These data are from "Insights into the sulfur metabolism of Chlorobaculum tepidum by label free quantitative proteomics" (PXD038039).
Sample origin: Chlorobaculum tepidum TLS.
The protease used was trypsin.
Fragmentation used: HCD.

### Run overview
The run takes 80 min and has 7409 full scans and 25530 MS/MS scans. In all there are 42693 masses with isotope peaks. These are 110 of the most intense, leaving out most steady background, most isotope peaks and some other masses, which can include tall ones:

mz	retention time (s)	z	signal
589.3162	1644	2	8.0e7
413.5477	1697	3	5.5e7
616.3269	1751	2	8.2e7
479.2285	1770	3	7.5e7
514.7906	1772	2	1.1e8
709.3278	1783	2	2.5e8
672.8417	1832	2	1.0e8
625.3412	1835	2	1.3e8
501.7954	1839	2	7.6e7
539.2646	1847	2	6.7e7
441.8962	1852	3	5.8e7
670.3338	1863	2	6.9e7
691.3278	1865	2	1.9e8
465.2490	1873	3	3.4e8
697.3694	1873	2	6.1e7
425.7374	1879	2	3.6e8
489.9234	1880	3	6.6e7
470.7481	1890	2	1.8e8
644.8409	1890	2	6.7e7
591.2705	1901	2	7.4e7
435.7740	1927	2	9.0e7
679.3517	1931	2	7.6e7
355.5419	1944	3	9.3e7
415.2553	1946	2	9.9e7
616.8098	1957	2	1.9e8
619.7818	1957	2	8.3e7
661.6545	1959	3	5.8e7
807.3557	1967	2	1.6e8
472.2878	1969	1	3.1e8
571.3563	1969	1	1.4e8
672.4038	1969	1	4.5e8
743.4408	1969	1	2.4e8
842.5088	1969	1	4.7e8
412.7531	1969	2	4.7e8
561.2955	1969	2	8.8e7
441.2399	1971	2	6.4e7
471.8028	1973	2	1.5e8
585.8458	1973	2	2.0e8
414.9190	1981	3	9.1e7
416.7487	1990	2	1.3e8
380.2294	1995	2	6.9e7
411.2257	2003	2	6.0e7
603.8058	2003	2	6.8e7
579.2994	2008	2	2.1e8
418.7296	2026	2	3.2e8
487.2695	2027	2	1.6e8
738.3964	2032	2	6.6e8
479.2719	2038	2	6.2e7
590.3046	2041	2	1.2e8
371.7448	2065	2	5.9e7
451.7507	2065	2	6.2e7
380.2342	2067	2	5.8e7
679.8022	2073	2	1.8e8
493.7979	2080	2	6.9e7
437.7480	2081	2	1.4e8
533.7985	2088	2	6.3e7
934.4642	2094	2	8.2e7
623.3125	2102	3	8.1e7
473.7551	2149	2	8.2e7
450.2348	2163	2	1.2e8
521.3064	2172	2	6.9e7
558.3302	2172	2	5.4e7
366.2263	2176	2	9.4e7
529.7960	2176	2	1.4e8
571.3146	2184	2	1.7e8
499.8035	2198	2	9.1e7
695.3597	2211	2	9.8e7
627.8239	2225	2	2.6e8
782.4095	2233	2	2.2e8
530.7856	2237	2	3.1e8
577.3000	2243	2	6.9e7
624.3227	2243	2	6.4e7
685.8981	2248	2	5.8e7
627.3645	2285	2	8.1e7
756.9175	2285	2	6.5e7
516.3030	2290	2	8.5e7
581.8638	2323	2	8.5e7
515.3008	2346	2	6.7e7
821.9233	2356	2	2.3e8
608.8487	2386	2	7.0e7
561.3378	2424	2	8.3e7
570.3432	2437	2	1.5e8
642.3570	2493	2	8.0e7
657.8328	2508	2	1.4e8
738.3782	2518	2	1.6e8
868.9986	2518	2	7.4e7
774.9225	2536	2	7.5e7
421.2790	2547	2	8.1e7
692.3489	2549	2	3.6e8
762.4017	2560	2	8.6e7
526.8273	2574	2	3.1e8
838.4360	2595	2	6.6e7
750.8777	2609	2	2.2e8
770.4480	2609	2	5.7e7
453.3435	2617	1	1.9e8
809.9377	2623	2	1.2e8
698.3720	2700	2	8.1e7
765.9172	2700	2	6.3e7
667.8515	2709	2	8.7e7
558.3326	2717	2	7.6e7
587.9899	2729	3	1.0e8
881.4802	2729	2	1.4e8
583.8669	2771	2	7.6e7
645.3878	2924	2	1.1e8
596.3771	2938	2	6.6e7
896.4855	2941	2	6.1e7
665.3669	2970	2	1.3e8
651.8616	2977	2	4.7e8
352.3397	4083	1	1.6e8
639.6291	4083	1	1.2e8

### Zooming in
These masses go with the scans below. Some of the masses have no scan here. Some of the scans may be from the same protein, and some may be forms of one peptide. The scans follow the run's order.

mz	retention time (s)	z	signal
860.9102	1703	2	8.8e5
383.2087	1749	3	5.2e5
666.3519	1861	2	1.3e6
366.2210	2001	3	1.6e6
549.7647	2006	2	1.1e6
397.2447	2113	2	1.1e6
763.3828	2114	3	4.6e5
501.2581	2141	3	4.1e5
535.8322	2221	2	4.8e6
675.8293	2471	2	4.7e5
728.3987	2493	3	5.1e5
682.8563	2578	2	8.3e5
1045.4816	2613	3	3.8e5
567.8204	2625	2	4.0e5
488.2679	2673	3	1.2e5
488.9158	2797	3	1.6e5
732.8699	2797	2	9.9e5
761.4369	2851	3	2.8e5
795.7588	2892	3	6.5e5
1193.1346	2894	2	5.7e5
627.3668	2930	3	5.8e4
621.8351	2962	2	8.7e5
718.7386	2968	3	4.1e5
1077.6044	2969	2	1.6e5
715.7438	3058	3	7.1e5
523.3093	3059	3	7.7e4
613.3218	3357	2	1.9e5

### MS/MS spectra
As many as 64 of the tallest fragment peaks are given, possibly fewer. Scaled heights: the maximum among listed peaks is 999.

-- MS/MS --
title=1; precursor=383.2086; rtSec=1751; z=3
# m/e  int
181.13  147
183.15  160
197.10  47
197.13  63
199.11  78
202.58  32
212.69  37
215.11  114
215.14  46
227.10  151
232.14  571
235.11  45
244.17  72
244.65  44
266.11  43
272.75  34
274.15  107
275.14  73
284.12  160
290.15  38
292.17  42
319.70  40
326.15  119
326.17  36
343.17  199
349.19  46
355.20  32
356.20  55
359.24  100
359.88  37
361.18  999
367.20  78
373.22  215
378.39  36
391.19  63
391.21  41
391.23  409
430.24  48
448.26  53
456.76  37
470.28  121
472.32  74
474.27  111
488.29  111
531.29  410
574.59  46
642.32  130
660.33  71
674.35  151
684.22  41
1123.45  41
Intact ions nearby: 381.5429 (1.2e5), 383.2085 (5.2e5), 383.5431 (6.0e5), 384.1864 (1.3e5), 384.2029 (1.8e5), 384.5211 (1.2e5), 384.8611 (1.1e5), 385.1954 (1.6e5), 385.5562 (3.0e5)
Matched peaks:
y2	232.14
y3	361.18
y4	474.27
y5	531.29
y6	660.33
b2	292.17
b3	391.23
b4	488.29
b4^2+	244.65
b6	674.35
y2-NH3	215.11
y3-H2O	343.17
y6-H2O	642.32
b2-H2O	274.15
b2-NH3	275.14
b3-H2O	373.22
b4-H2O	470.28
int. VP	197.13
int. PE-CO	199.11
int. PE	227.10
int. PEG-H2O	266.11
int. PEG	284.12
Call: KYVPEGIEGR (confidence 99%)
Protein: Inosine-5'-monophosphate dehydrogenase (guaB, Q8KCW4)

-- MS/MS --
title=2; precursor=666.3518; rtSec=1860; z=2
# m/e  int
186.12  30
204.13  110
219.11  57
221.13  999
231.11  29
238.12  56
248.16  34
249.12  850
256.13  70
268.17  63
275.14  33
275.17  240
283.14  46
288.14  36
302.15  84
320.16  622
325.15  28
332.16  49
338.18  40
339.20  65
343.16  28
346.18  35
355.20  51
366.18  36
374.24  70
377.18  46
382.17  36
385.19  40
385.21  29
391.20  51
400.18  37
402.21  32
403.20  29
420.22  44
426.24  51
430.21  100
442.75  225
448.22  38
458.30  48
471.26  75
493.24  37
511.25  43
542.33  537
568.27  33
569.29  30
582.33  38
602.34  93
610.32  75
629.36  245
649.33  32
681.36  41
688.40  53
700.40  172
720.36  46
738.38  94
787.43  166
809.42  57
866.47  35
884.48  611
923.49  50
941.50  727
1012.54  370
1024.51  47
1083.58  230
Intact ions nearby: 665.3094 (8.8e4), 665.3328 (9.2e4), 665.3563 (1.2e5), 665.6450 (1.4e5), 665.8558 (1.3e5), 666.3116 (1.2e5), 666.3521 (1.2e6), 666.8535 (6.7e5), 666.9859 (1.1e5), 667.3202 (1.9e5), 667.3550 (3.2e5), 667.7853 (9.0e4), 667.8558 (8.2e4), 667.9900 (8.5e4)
Matched peaks:
y2	204.13
y3	275.17
y4	374.24
y6	542.33
y7	629.36
y8	700.40
y9	787.43
y10	884.48
y10^2+	442.75
y11	941.50
y11^2+	471.26
y12	1012.54
y13	1083.58
b2	249.12
b3	320.16
b4	391.20
b5	448.22
y2-H2O	186.12
y9-H2O^2+	385.21
y10-H2O	866.47
y11-H2O	923.49
b2-H2O	231.11
b3-H2O	302.15
b5-H2O	430.21
a2	221.13
a5	420.22
int. FA	219.11
int. PSA-H2O	238.12
int. PSA	256.13
int. PAV	268.17
int. PAVA	339.20
int. PSAS	343.16
int. SPAV	355.20
int. PSASPA	511.25
Call: TFAAGPSASPAVAGK (confidence 99%)
Protein: Thiol:disulfide interchange protein, thioredoxin family (CT1023, Q8KDM3)

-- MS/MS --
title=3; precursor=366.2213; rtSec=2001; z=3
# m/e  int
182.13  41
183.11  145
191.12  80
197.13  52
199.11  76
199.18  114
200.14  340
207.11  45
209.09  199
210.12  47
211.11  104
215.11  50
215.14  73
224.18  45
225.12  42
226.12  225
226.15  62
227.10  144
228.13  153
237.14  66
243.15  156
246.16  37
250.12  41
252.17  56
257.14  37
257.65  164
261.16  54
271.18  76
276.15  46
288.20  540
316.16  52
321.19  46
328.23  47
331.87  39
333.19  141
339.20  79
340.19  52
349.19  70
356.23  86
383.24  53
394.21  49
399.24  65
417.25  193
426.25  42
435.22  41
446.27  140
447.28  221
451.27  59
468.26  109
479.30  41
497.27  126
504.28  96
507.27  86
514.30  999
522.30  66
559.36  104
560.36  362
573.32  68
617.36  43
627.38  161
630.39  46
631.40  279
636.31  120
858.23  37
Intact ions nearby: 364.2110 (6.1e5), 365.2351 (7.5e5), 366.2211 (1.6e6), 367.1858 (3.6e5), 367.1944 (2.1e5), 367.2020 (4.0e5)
Matched peaks:
y2	288.20
y3	417.25
y4	514.30
y4^2+	257.65
y5	627.38
b2	228.13
y2-NH3	271.18
y3-H2O	399.24
y4-NH3	497.27
b2-H2O	210.12
b2-NH3	211.11
a2	200.14
int. IPE	340.19
int. INK	356.23
Call: NINKIPELR (confidence 99%)
Protein: Protein translocase subunit SecY (secY, Q8KAJ1)
Likely also present: VALLTGR, charge 2, m/z 365.23; its peaks: y3 333.19, y4 446.27, y5 559.36, y6 630.39

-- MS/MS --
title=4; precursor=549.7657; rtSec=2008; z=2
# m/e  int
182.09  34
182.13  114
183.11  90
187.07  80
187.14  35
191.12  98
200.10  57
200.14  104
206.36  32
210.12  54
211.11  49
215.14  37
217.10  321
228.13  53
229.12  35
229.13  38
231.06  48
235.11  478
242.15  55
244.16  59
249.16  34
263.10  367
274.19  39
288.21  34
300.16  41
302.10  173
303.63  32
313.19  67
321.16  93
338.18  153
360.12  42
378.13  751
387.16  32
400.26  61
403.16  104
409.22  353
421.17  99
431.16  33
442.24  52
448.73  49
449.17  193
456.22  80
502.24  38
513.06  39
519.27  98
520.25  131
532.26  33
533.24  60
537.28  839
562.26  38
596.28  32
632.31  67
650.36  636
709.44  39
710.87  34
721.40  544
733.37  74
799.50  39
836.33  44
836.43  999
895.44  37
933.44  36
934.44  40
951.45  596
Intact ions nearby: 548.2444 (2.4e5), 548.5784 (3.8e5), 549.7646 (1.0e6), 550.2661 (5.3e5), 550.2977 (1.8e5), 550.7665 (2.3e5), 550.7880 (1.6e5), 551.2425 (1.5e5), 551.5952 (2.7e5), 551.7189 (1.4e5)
Matched peaks:
y2	338.18
y3	409.22
y4	537.28
y5	650.36
y6	721.40
y7	836.43
y8	951.45
b2	263.10
b3	378.13
b4	449.17
y2-NH3	321.16
y4-H2O	519.27
y4-NH3	520.25
y8-H2O	933.44
b3-H2O	360.12
b4-H2O	431.16
a2	235.11
a4	421.17
int. DA	187.07
int. QA	200.10
int. DD	231.06
int. IQ	242.15
int. DAI	300.16
int. DDA	302.10
int. AIQ	313.19
y8-H2O isotope	934.44
Call: FDDAIQAYR (confidence 99%)
Protein: TPR domain protein (CT1837, Q8KBF0)

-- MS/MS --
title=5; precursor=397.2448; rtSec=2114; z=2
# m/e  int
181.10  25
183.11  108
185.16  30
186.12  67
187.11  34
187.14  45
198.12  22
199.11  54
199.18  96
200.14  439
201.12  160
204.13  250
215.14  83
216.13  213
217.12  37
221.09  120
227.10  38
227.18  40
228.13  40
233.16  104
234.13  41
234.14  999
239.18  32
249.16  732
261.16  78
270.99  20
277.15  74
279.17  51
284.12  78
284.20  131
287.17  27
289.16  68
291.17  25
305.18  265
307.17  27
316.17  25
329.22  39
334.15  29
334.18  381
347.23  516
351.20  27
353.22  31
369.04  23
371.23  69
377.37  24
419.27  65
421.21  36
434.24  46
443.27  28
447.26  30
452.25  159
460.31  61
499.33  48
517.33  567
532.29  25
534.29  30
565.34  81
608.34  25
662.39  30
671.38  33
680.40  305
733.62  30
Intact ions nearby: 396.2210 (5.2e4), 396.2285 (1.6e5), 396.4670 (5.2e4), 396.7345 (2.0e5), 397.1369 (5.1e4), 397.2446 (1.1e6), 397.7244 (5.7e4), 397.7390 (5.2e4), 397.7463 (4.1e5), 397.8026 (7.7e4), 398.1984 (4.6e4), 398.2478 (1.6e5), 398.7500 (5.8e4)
Matched peaks:
y2	234.14
y3	347.23
y4	460.31
y5	517.33
y6	680.40
b2	277.15
b3	334.18
b4	447.26
y2-H2O	216.13
y2-NH3	217.12
y3-H2O	329.22
y5-H2O	499.33
y6-H2O	662.39
b3-H2O	316.17
a2	249.16
a4	419.27
int. IS-H2O	183.11
int. II-CO	199.18
int. IS	201.12
int. YG	221.09
int. II	227.18
int. GII	284.20
int. GIIS	371.23
Call: LYGIISK (confidence 99%)
Protein: Flavinylation-associated cytochrome domain-containing protein (CT0275, Q8KFP7)

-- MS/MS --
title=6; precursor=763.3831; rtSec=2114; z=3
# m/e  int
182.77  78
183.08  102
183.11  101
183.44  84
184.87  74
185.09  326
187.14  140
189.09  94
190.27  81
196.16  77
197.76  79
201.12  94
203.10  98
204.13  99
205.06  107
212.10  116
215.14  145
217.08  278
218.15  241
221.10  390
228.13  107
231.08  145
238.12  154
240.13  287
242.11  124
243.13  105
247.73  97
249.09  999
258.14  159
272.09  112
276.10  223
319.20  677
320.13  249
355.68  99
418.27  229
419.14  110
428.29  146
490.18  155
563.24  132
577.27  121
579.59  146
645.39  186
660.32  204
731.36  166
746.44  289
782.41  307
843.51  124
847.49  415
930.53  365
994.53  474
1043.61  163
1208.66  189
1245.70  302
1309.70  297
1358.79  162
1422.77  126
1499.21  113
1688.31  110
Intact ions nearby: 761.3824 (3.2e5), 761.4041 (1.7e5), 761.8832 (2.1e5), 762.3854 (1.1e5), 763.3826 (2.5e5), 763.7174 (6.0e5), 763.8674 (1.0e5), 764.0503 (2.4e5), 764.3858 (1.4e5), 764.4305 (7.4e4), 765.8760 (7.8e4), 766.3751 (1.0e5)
Matched peaks:
y2	218.15
y3	319.20
y4	418.27
y6	645.39
y7	746.44
y8	847.49
y9	994.53
y11	1208.66
y12	1309.70
b2	249.09
b3	320.13
y2-NH3	201.12
y9-CH4SO	930.53
y10-CH4SO	1043.61
y12-CH4SO	1245.70
y13-CH4SO	1358.79
b2-CH4SO	185.09
b2-H2O	231.08
a2	221.10
int. IT-CO	187.14
int. TT	203.10
int. IT	215.14
int. NL	228.13
int. EK-H2O	240.13
int. EK	258.14
int. SSDE	419.14
Call: M[+15.9949]TASSDEKITTIM[+15.9949]TTNLVTAK (confidence 99%)
Protein: Inosine-5'-monophosphate dehydrogenase (guaB, Q8KCW4)

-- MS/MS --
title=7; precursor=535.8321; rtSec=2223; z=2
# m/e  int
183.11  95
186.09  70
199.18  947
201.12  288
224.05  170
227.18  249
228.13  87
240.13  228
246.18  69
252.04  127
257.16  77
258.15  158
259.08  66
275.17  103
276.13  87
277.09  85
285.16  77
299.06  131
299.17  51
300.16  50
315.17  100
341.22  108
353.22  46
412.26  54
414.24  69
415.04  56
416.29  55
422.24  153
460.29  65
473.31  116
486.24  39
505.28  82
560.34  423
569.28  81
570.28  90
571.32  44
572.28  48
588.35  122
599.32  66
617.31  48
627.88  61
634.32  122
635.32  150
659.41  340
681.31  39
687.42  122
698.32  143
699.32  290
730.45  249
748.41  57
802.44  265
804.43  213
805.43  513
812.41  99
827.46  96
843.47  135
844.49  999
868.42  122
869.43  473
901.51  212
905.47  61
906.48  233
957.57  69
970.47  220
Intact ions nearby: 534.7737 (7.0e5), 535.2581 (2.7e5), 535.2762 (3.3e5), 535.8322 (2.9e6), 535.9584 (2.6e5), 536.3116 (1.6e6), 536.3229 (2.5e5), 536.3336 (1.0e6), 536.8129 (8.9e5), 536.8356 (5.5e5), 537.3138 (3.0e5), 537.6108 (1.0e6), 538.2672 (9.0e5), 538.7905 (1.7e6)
Matched peaks:
y2	246.18
y4	416.29
y5	473.31
y6	560.34
y7	659.41
y8	730.45
y9	844.49
y10	957.57
b2	227.18
b3	341.22
b4	412.26
y9-NH3	827.46
y9-NH3^2+	414.24
a2	199.18
int. GGL	228.13
int. AVS-H2O	240.13
int. AVS	258.15
int. NAV	285.16
int. INA	299.17
int. AVSG	315.17
Call: LINAVSGGLVK (confidence 99%)
Protein: Thiol:disulfide interchange protein, thioredoxin family (CT1023, Q8KDM3)
Likely also present: GIVDVQTIAR, charge 2, m/z 536.31; its peaks: y4 460.29, y5 588.35, y6 687.42, y7 802.44, y8 901.51

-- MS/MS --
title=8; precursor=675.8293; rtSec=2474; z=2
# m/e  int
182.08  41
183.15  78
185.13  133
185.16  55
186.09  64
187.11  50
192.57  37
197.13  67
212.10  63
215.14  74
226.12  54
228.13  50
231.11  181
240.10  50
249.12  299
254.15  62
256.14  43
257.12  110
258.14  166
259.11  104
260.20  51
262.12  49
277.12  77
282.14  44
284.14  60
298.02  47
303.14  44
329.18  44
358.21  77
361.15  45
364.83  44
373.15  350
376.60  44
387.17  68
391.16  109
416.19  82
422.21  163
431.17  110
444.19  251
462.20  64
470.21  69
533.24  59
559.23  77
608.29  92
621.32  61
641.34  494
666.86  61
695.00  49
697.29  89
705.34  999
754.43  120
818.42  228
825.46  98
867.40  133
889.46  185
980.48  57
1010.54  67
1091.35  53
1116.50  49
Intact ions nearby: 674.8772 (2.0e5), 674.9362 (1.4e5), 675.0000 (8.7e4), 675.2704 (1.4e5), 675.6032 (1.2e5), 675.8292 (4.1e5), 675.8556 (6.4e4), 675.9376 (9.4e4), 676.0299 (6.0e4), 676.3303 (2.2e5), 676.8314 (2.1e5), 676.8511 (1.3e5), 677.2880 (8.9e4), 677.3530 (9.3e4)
Matched peaks:
y3	422.21
y4	608.29
y5	705.34
y6	818.42
y7	889.46
b2	277.12
b3	391.16
b4	462.20
b5	533.24
y2-NH3	258.14
y3-CH4SO	358.21
y5-CH4SO	641.34
y6-CH4SO	754.43
y7-CH4SO	825.46
y9-CH4SO	1010.54
b2-H2O	259.11
b3-H2O	373.15
b4-H2O	444.19
a2	249.12
int. AL	185.13
int. NA	186.09
int. PW-CO	256.14
int. NAA	257.12
int. FN	262.12
int. PW	284.14
int. PWM[+15.9949]	431.17
int. PWM[+15.9949]Q	559.23
Call: EFNAALPWM[+15.9949]QK (confidence 99%)
Protein: TPR domain protein (CT1837, Q8KBF0)

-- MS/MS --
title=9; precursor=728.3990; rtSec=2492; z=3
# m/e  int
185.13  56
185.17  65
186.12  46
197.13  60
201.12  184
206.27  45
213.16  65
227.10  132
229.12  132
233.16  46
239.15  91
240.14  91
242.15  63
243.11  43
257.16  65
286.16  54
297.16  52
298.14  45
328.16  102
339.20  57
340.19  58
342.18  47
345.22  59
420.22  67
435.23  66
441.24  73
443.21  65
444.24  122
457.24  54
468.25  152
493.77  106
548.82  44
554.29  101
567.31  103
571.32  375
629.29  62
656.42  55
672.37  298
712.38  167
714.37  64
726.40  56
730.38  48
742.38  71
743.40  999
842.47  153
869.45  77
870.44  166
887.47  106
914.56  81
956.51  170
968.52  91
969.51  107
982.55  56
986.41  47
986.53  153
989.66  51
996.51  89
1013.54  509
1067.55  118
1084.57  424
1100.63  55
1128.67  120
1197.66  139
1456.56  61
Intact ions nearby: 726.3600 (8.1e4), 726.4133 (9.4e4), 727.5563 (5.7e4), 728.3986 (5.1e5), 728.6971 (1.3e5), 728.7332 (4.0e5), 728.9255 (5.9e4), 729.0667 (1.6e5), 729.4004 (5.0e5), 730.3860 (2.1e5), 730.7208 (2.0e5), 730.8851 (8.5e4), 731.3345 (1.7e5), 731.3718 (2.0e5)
Matched peaks:
y3	345.22
y5	571.32
y5^2+	286.16
y6	672.37
y7	743.40
y8	842.47
y9	956.51
y10	1013.54
y11	1084.57
y12	1197.66
b2	257.16
b3	420.22
b7	887.47
b7^2+	444.24
b8	986.53
b8^2+	493.77
y4-NH3	457.24
y5-NH3	554.29
y10-NH3	996.51
y11-NH3	1067.55
b2-H2O	239.15
b2-NH3	240.14
b5-NH3	629.29
b6-NH3	742.38
b7-H2O	869.45
b7-NH3	870.44
b7-H2O^2+	435.23
b8-H2O	968.52
b8-NH3	969.51
b13-NH3^2+	712.38
int. IA	185.13
int. VI-CO	185.17
int. VI	213.16
int. PE	227.10
int. LQ	242.15
int. AGN	243.11
int. PEA	298.14
int. PEL	340.19
int. AGNV	342.18
int. PELQ	468.25
int. PELQV	567.31
Call: QKYPELQVIAGNVATPEAVR (confidence 99%)
Protein: Inosine-5'-monophosphate dehydrogenase (guaB, Q8KCW4)

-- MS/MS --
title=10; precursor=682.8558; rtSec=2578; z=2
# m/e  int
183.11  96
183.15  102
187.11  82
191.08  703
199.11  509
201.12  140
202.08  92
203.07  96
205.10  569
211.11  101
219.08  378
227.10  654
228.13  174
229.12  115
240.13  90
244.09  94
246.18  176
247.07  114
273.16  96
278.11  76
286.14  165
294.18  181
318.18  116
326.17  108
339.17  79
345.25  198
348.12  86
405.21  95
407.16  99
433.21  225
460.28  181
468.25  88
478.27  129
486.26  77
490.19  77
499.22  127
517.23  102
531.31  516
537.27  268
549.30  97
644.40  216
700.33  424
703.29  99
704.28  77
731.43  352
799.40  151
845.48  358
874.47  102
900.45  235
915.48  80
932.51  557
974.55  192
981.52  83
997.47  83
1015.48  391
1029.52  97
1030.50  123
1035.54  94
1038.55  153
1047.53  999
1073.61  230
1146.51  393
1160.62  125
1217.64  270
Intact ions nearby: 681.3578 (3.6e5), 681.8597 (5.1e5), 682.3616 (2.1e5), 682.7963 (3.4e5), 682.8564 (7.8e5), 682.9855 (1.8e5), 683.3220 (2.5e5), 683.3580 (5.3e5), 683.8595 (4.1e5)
Matched peaks:
y2	246.18
y3	345.25
y4	460.28
y5	531.31
y6	644.40
y7	731.43
y8	845.48
y9	932.51
y10	1047.53
y11	1160.62
y12	1217.64
b2	205.10
b3	318.18
b4	433.21
y9-NH3	915.48
y10-H2O	1029.52
y10-NH3	1030.50
b7-NH3	704.28
a4	405.21
int. GLD	286.14
Call: FGLDSNSIADVVK (confidence 99%)
Protein: Citrate transporter (CT0294, Q8KFM8)

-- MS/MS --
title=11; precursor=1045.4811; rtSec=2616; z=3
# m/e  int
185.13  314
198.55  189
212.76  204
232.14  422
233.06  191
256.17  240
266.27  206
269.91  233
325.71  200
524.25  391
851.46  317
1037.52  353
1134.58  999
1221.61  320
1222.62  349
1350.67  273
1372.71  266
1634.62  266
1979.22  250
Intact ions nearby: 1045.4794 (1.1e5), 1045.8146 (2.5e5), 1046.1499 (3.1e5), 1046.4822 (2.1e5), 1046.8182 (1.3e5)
Matched peaks:
y2	232.14
y4	524.25
y7	851.46
y9	1037.52
y10	1134.58
y11	1221.61
b2	185.13
b3	256.17
y11 isotope	1222.62
Call: ALAAGADSVM[+15.9949]M[+15.9949]GSVFAGTDESPGETILYEGR (confidence 90%)
Protein: Inosine-5'-monophosphate dehydrogenase (guaB, Q8KCW4)

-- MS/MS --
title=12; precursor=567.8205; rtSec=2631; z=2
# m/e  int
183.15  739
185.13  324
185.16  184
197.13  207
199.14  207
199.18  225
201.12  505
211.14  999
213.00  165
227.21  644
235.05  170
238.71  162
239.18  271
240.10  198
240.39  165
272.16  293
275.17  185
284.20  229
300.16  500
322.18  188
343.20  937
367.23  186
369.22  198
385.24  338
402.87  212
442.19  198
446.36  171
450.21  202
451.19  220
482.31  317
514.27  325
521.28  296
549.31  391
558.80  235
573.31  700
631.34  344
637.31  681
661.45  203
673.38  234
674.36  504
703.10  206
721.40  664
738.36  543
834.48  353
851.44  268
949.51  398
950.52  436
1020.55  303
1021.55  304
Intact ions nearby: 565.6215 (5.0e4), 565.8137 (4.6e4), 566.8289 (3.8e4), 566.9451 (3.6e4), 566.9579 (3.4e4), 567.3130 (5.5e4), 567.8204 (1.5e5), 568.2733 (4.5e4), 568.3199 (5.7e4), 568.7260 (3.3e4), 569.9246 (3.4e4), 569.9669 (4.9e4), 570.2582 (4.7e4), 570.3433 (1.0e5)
Matched peaks:
y5	637.31
y6	738.36
y7	851.44
y9	1021.55
b3	284.20
y5-CH4SO	573.31
y6-CH4SO	674.36
Call: IGLLTPAFM[+15.9949]R (confidence 90%)
Protein: Sec-independent protein translocase protein TatC (tatC, Q8KD48)

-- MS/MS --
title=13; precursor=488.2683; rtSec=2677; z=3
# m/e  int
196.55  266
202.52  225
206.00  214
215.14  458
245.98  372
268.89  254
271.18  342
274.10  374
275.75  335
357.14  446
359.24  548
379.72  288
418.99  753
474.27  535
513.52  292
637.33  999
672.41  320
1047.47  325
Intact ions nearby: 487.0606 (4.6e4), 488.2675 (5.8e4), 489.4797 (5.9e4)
Matched peaks:
y3	359.24
y4	474.27
y5	637.33
y2-NH3	271.18
Call: VTPSISGALYDAIR (confidence 60%)
Protein: Replication restart protein PriA (priA, Q8KD67), if the peptide is right

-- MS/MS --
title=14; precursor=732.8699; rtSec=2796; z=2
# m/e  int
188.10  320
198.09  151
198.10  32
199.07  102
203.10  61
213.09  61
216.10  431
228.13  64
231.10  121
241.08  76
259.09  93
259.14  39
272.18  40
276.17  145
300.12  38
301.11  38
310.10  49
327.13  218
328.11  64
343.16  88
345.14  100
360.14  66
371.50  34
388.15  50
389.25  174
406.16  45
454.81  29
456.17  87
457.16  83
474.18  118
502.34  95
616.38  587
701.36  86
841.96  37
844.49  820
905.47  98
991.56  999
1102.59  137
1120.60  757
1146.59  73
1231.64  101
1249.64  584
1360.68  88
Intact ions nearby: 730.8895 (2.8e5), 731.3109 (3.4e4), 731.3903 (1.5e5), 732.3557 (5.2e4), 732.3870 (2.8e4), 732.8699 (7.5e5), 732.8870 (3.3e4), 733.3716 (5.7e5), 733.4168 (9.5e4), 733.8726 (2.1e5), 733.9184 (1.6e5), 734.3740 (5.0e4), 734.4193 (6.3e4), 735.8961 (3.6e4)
Matched peaks:
y2	276.17
y3	389.25
y4	502.34
y5	616.38
y7	844.49
y8	991.56
y9	1120.60
y10	1249.64
b2	216.10
b3	345.14
b4	474.18
y2-NH3	259.14
y9-H2O	1102.59
y10-H2O	1231.64
b2-H2O	198.09
b2-NH3	199.07
b3-H2O	327.13
b3-NH3	328.11
b4-H2O	456.17
b4-NH3	457.16
a2	188.10
int. TE-CO	203.10
int. TE-H2O	213.09
int. NI	228.13
int. TE	231.10
int. EE-H2O	241.08
int. EE	259.09
int. IDN	343.16
int. TEE	360.14
int. EEF-H2O	388.15
int. EEF	406.16
Call: NTEEFIDNILTR (confidence 99%)
Protein: Protein translocase subunit SecY (secY, Q8KAJ1)

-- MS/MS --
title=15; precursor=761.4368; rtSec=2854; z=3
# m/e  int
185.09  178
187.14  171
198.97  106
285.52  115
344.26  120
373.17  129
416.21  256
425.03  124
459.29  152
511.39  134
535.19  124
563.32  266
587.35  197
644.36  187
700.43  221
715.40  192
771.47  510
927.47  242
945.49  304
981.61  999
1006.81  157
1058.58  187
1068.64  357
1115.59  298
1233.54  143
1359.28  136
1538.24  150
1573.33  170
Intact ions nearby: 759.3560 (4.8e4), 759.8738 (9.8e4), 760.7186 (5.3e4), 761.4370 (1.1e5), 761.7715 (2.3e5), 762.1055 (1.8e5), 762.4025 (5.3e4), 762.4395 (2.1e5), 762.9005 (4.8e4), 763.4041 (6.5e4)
Matched peaks:
y4	459.29
y5	587.35
y6	700.43
y7	771.47
y9	981.61
y10	1068.64
b6	644.36
b7	715.40
b9	945.49
b10	1058.58
b11	1115.59
b9-H2O	927.47
int. SP	185.09
int. TEAA	373.17
Call: KTLTEAAETIGVSPLALQQALK (confidence 99%)
Protein: Flavinylation-associated cytochrome domain-containing protein (CT0275, Q8KFP7)

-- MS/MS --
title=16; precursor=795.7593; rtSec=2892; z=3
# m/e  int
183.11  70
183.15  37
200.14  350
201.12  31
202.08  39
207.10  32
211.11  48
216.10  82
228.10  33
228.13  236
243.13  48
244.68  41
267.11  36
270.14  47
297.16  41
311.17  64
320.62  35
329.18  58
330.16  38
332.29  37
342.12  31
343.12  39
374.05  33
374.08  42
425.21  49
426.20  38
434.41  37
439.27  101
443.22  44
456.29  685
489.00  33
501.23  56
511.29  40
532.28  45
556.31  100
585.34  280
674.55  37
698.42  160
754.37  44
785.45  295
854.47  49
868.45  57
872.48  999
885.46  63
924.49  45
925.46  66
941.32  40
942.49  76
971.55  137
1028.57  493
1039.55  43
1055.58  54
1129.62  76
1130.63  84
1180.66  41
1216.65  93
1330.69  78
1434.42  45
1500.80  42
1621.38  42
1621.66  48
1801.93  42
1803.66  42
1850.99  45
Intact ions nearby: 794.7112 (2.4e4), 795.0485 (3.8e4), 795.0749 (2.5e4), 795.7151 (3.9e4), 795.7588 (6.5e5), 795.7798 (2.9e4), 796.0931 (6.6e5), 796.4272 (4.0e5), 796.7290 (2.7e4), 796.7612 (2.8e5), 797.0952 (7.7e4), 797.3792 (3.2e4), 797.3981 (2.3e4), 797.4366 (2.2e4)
Matched peaks:
y4	456.29
y5	585.34
y6	698.42
y7	785.45
y8	872.48
y9	971.55
y10	1028.57
y11	1129.62
y12	1216.65
y13	1330.69
y15	1500.80
b2	228.13
b3	329.18
b4	443.22
b5	556.31
b8	885.46
b9	942.49
b10	1055.58
y4-NH3	439.27
y8-H2O	854.47
b2-NH3	211.11
b3-H2O	311.17
b4-H2O	425.21
b4-NH3	426.20
b7-H2O	754.37
b8-NH3	868.45
b9-H2O	924.49
b9-NH3	925.46
a2	200.14
int. LS-H2O	183.11
int. LS	201.12
int. NS	202.08
int. TN	216.10
int. EL	243.13
int. LSE	330.16
y11 isotope	1130.63
Call: NLTNLSELGINSTGVSSLEPLAR (confidence 99%)
Protein: Internalin-related protein (CT0836, Q8KE54)

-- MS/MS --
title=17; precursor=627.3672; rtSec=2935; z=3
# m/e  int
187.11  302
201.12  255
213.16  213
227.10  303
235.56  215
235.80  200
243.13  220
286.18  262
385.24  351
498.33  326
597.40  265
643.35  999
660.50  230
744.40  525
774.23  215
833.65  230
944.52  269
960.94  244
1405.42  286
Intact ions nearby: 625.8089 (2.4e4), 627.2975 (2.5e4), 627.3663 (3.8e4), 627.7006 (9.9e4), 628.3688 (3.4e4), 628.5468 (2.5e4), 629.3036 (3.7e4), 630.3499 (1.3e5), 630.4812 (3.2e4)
Matched peaks:
y6	643.35
y7	744.40
y9	944.52
b3	286.18
b4	385.24
b5	498.33
b6	597.40
int. IS	201.12
int. IV	213.16
int. PE	227.10
int. EI	243.13
Call: TAIVLVPEISLTPQTAAR (confidence 90%)
Protein: Replication restart protein PriA (priA, Q8KD67)

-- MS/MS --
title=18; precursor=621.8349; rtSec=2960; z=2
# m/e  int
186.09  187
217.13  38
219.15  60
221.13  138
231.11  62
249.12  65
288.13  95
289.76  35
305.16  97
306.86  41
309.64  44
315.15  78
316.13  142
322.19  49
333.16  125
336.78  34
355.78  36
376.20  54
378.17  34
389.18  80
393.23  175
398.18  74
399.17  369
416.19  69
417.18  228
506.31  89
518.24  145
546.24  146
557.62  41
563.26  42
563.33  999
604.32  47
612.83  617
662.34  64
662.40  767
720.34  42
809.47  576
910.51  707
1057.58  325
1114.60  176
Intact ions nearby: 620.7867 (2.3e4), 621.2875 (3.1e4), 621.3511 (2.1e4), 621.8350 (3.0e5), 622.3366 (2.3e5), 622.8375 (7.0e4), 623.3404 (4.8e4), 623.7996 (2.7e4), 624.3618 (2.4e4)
Matched peaks:
y2	322.19
y3	393.23
y4	506.31
y5	563.33
y6	662.40
y7	809.47
y8	910.51
y9	1057.58
y10	1114.60
b2	186.09
b3	333.16
y3-NH3	376.20
b3-H2O	315.15
b3-NH3	316.13
b4-H2O	416.19
b4-NH3	417.18
b5-H2O	563.26
b6-H2O	662.34
a3	305.16
p-H2O^2+	612.83
int. FT-CO	221.13
int. FT-H2O	231.11
int. FT	249.12
Call: QGFTFVGIAFR (confidence 99%)
Protein: Thiol:disulfide interchange protein, thioredoxin family (CT1023, Q8KDM3)

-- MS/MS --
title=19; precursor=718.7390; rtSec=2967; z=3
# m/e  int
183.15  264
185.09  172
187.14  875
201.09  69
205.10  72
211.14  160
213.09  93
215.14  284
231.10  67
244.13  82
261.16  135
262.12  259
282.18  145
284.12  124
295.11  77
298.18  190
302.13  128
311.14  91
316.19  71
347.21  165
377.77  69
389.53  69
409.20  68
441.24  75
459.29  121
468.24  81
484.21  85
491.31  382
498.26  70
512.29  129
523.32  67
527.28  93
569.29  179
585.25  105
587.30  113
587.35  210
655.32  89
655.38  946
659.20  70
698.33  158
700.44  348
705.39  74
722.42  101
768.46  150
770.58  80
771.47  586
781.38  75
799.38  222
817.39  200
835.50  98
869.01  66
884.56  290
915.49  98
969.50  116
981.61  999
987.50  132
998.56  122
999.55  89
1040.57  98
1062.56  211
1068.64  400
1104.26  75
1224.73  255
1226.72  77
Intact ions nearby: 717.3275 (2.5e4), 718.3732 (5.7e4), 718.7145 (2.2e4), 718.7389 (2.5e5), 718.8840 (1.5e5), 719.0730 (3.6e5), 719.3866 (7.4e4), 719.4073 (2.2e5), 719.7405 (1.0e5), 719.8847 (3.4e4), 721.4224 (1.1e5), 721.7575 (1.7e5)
Against scan 15, the neutral mass is about 128.09 Da lighter. Shared peaks include scan 15's y4, y5, y6, y7, y9 and y10. Shifted by that mass: that scan's b7 to 587.30 (b6 here), b9 to 817.39 (b8 here), b11 to 987.50 (b10 here).
Matched peaks:
y4	459.29
y5	587.35
y6	700.44
y7	771.47
y8	884.56
y9	981.61
y9^2+	491.31
y10	1068.64
y12	1224.73
b2	215.14
b3	316.19
b6	587.30
b8	817.39
b10	987.50
b3-H2O	298.18
b5-H2O	498.26
b6-H2O	569.29
b7-H2O	698.33
b8-H2O	799.38
b10-H2O	969.50
a2	187.14
int. PL-CO	183.15
int. SP	185.09
int. EA	201.09
int. PL	211.14
int. TE-H2O	213.09
int. TE	231.10
int. GVS	244.13
int. PLA	282.18
int. TEA-H2O	284.12
int. TEA	302.13
int. ALQQ	441.24
int. PLALQ	523.32
Call: TLTEAAETIGVSPLALQQALK (confidence 99%)
Protein: Flavinylation-associated cytochrome domain-containing protein (CT0275, Q8KFP7)

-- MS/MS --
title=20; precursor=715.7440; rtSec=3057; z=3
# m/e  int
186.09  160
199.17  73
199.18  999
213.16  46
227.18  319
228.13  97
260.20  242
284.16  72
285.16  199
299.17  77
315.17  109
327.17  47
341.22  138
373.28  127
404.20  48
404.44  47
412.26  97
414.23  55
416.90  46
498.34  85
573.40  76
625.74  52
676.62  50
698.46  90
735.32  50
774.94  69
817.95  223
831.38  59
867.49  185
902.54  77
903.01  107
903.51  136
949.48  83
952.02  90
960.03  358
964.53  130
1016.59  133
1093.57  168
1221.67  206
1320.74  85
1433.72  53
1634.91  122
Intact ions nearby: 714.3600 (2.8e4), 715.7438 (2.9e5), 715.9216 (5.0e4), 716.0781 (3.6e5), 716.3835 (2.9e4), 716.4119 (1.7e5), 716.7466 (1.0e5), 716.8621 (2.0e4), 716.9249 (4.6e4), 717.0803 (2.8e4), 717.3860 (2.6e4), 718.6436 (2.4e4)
Compared with scan 7, this peptide measures about 1074.56 Da heavier. Shared peaks include scan 7's b2, b3 and b4. Moved by the same mass: scan 7's y2 to 1320.74 (y11 here), y6 to 1634.91 (y15 here).
Matched peaks:
y2	260.20
y3	373.28
y5	573.40
y8	964.53
y9	1093.57
y10	1221.67
y11	1320.74
y15	1634.91
y15^2+	817.95
y16^2+	867.49
y17^2+	903.01
y18^2+	960.03
b2	227.18
b3	341.22
b4	412.26
a2	199.18
int. NA	186.09
int. LV	213.16
int. IN	228.13
int. NAV	285.16
int. INA	299.17
int. AVSG	315.17
y17^2+ isotope	903.51
Call: LINAVSGGLVKEDFESLILK (confidence 99%)
Protein: Thiol:disulfide interchange protein, thioredoxin family (CT1023, Q8KDM3)

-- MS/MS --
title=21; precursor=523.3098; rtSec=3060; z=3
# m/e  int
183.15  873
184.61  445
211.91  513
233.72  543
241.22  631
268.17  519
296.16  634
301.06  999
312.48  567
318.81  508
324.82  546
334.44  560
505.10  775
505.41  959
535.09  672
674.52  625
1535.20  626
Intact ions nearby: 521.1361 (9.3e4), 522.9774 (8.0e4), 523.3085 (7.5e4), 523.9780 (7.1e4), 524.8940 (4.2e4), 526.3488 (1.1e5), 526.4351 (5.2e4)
Matched peaks: -
Call: no reliable match

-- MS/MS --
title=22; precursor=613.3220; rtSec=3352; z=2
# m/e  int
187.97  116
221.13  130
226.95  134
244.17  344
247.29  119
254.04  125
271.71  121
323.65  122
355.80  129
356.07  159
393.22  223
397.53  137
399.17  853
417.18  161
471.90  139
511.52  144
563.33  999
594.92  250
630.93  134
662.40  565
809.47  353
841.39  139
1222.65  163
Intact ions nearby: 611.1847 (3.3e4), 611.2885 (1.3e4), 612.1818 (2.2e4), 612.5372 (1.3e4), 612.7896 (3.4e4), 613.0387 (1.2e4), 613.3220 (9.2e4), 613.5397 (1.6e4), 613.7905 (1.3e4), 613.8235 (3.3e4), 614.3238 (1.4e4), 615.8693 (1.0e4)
Against scan 18, the neutral mass is about 17.03 Da lighter. The peaks in common include scan 18's y3, y5, y6 and y7.
Matched peaks:
y3	393.22
y5	563.33
y6	662.40
y7	809.47
b4	417.18
b4-H2O	399.17
Call: [-17.0265]-QGFTFVGIAFR (confidence 90%)
Protein: Thiol:disulfide interchange protein, thioredoxin family (CT1023, Q8KDM3)

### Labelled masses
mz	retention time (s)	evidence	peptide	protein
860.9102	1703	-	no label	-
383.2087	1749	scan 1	KYVPEGIEGR	guaB
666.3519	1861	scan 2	TFAAGPSASPAVAGK	Thiol:disulfide interchange protein, thioredoxin family (Q8KDM3)
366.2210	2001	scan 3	NINKIPELR	secY
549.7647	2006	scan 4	FDDAIQAYR	TPR domain protein (Q8KBF0)
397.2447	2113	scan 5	LYGIISK	Flavinylation-associated cytochrome domain-containing protein (Q8KFP7)
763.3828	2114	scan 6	M[+15.9949]TASSDEKITTIM[+15.9949]TTNLVTAK	guaB
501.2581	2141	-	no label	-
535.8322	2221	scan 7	LINAVSGGLVK	Thiol:disulfide interchange protein, thioredoxin family (Q8KDM3)
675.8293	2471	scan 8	EFNAALPWM[+15.9949]QK	TPR domain protein (Q8KBF0)
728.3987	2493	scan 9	QKYPELQVIAGNVATPEAVR	guaB
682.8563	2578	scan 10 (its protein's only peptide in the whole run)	FGLDSNSIADVVK	Citrate transporter (Q8KFM8) (rests on one peptide)
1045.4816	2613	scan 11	ALAAGADSVM[+15.9949]M[+15.9949]GSVFAGTDESPGETILYEGR	guaB
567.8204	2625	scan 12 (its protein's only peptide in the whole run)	IGLLTPAFM[+15.9949]R	tatC (rests on one peptide)
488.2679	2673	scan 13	VTPSISGALYDAIR (uncertain)	priA, if the peptide is right
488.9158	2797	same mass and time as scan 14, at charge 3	NTEEFIDNILTR	secY
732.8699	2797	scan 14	NTEEFIDNILTR	secY
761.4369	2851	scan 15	KTLTEAAETIGVSPLALQQALK	Flavinylation-associated cytochrome domain-containing protein (Q8KFP7)
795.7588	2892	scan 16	NLTNLSELGINSTGVSSLEPLAR	Internalin-related protein (Q8KE54)
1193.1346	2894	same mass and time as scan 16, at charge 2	NLTNLSELGINSTGVSSLEPLAR	Internalin-related protein (Q8KE54)
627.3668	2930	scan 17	TAIVLVPEISLTPQTAAR	priA
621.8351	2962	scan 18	QGFTFVGIAFR	Thiol:disulfide interchange protein, thioredoxin family (Q8KDM3)
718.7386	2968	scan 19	TLTEAAETIGVSPLALQQALK	Flavinylation-associated cytochrome domain-containing protein (Q8KFP7)
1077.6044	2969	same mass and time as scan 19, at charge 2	TLTEAAETIGVSPLALQQALK	Flavinylation-associated cytochrome domain-containing protein (Q8KFP7)
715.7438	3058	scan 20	LINAVSGGLVKEDFESLILK	Thiol:disulfide interchange protein, thioredoxin family (Q8KDM3)
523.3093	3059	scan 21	no label	-
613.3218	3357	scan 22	[-17.0265]-QGFTFVGIAFR	Thiol:disulfide interchange protein, thioredoxin family (Q8KDM3)

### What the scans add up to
- Scans 1, 6, 9 and 11: 4 peptides of Inosine-5'-monophosphate dehydrogenase (guaB, Q8KCW4). These scans cover residues 146-166, 269-288, 353-383 and 417-426 of its 494 residues.
- Scans 2, 7, 18, 20 and 22: 4 peptides of Thiol:disulfide interchange protein, thioredoxin family (CT1023, Q8KDM3). These scans cover residues 26-40, 94-104 and 158-177 of its 185 residues.
- Scans 3 and 14: 2 peptides of Protein translocase subunit SecY (secY, Q8KAJ1). These scans cover residues 9-17 and 356-367 of its 441 residues.
- Scans 4 and 8: 2 peptides of TPR domain protein (CT1837, Q8KBF0). These scans cover residues 28-36 and 61-71 of its 165 residues.
- Scans 5, 15 and 19: 3 peptides of Flavinylation-associated cytochrome domain-containing protein (CT0275, Q8KFP7). These scans cover residues 200-206 and 221-242 of its 279 residues.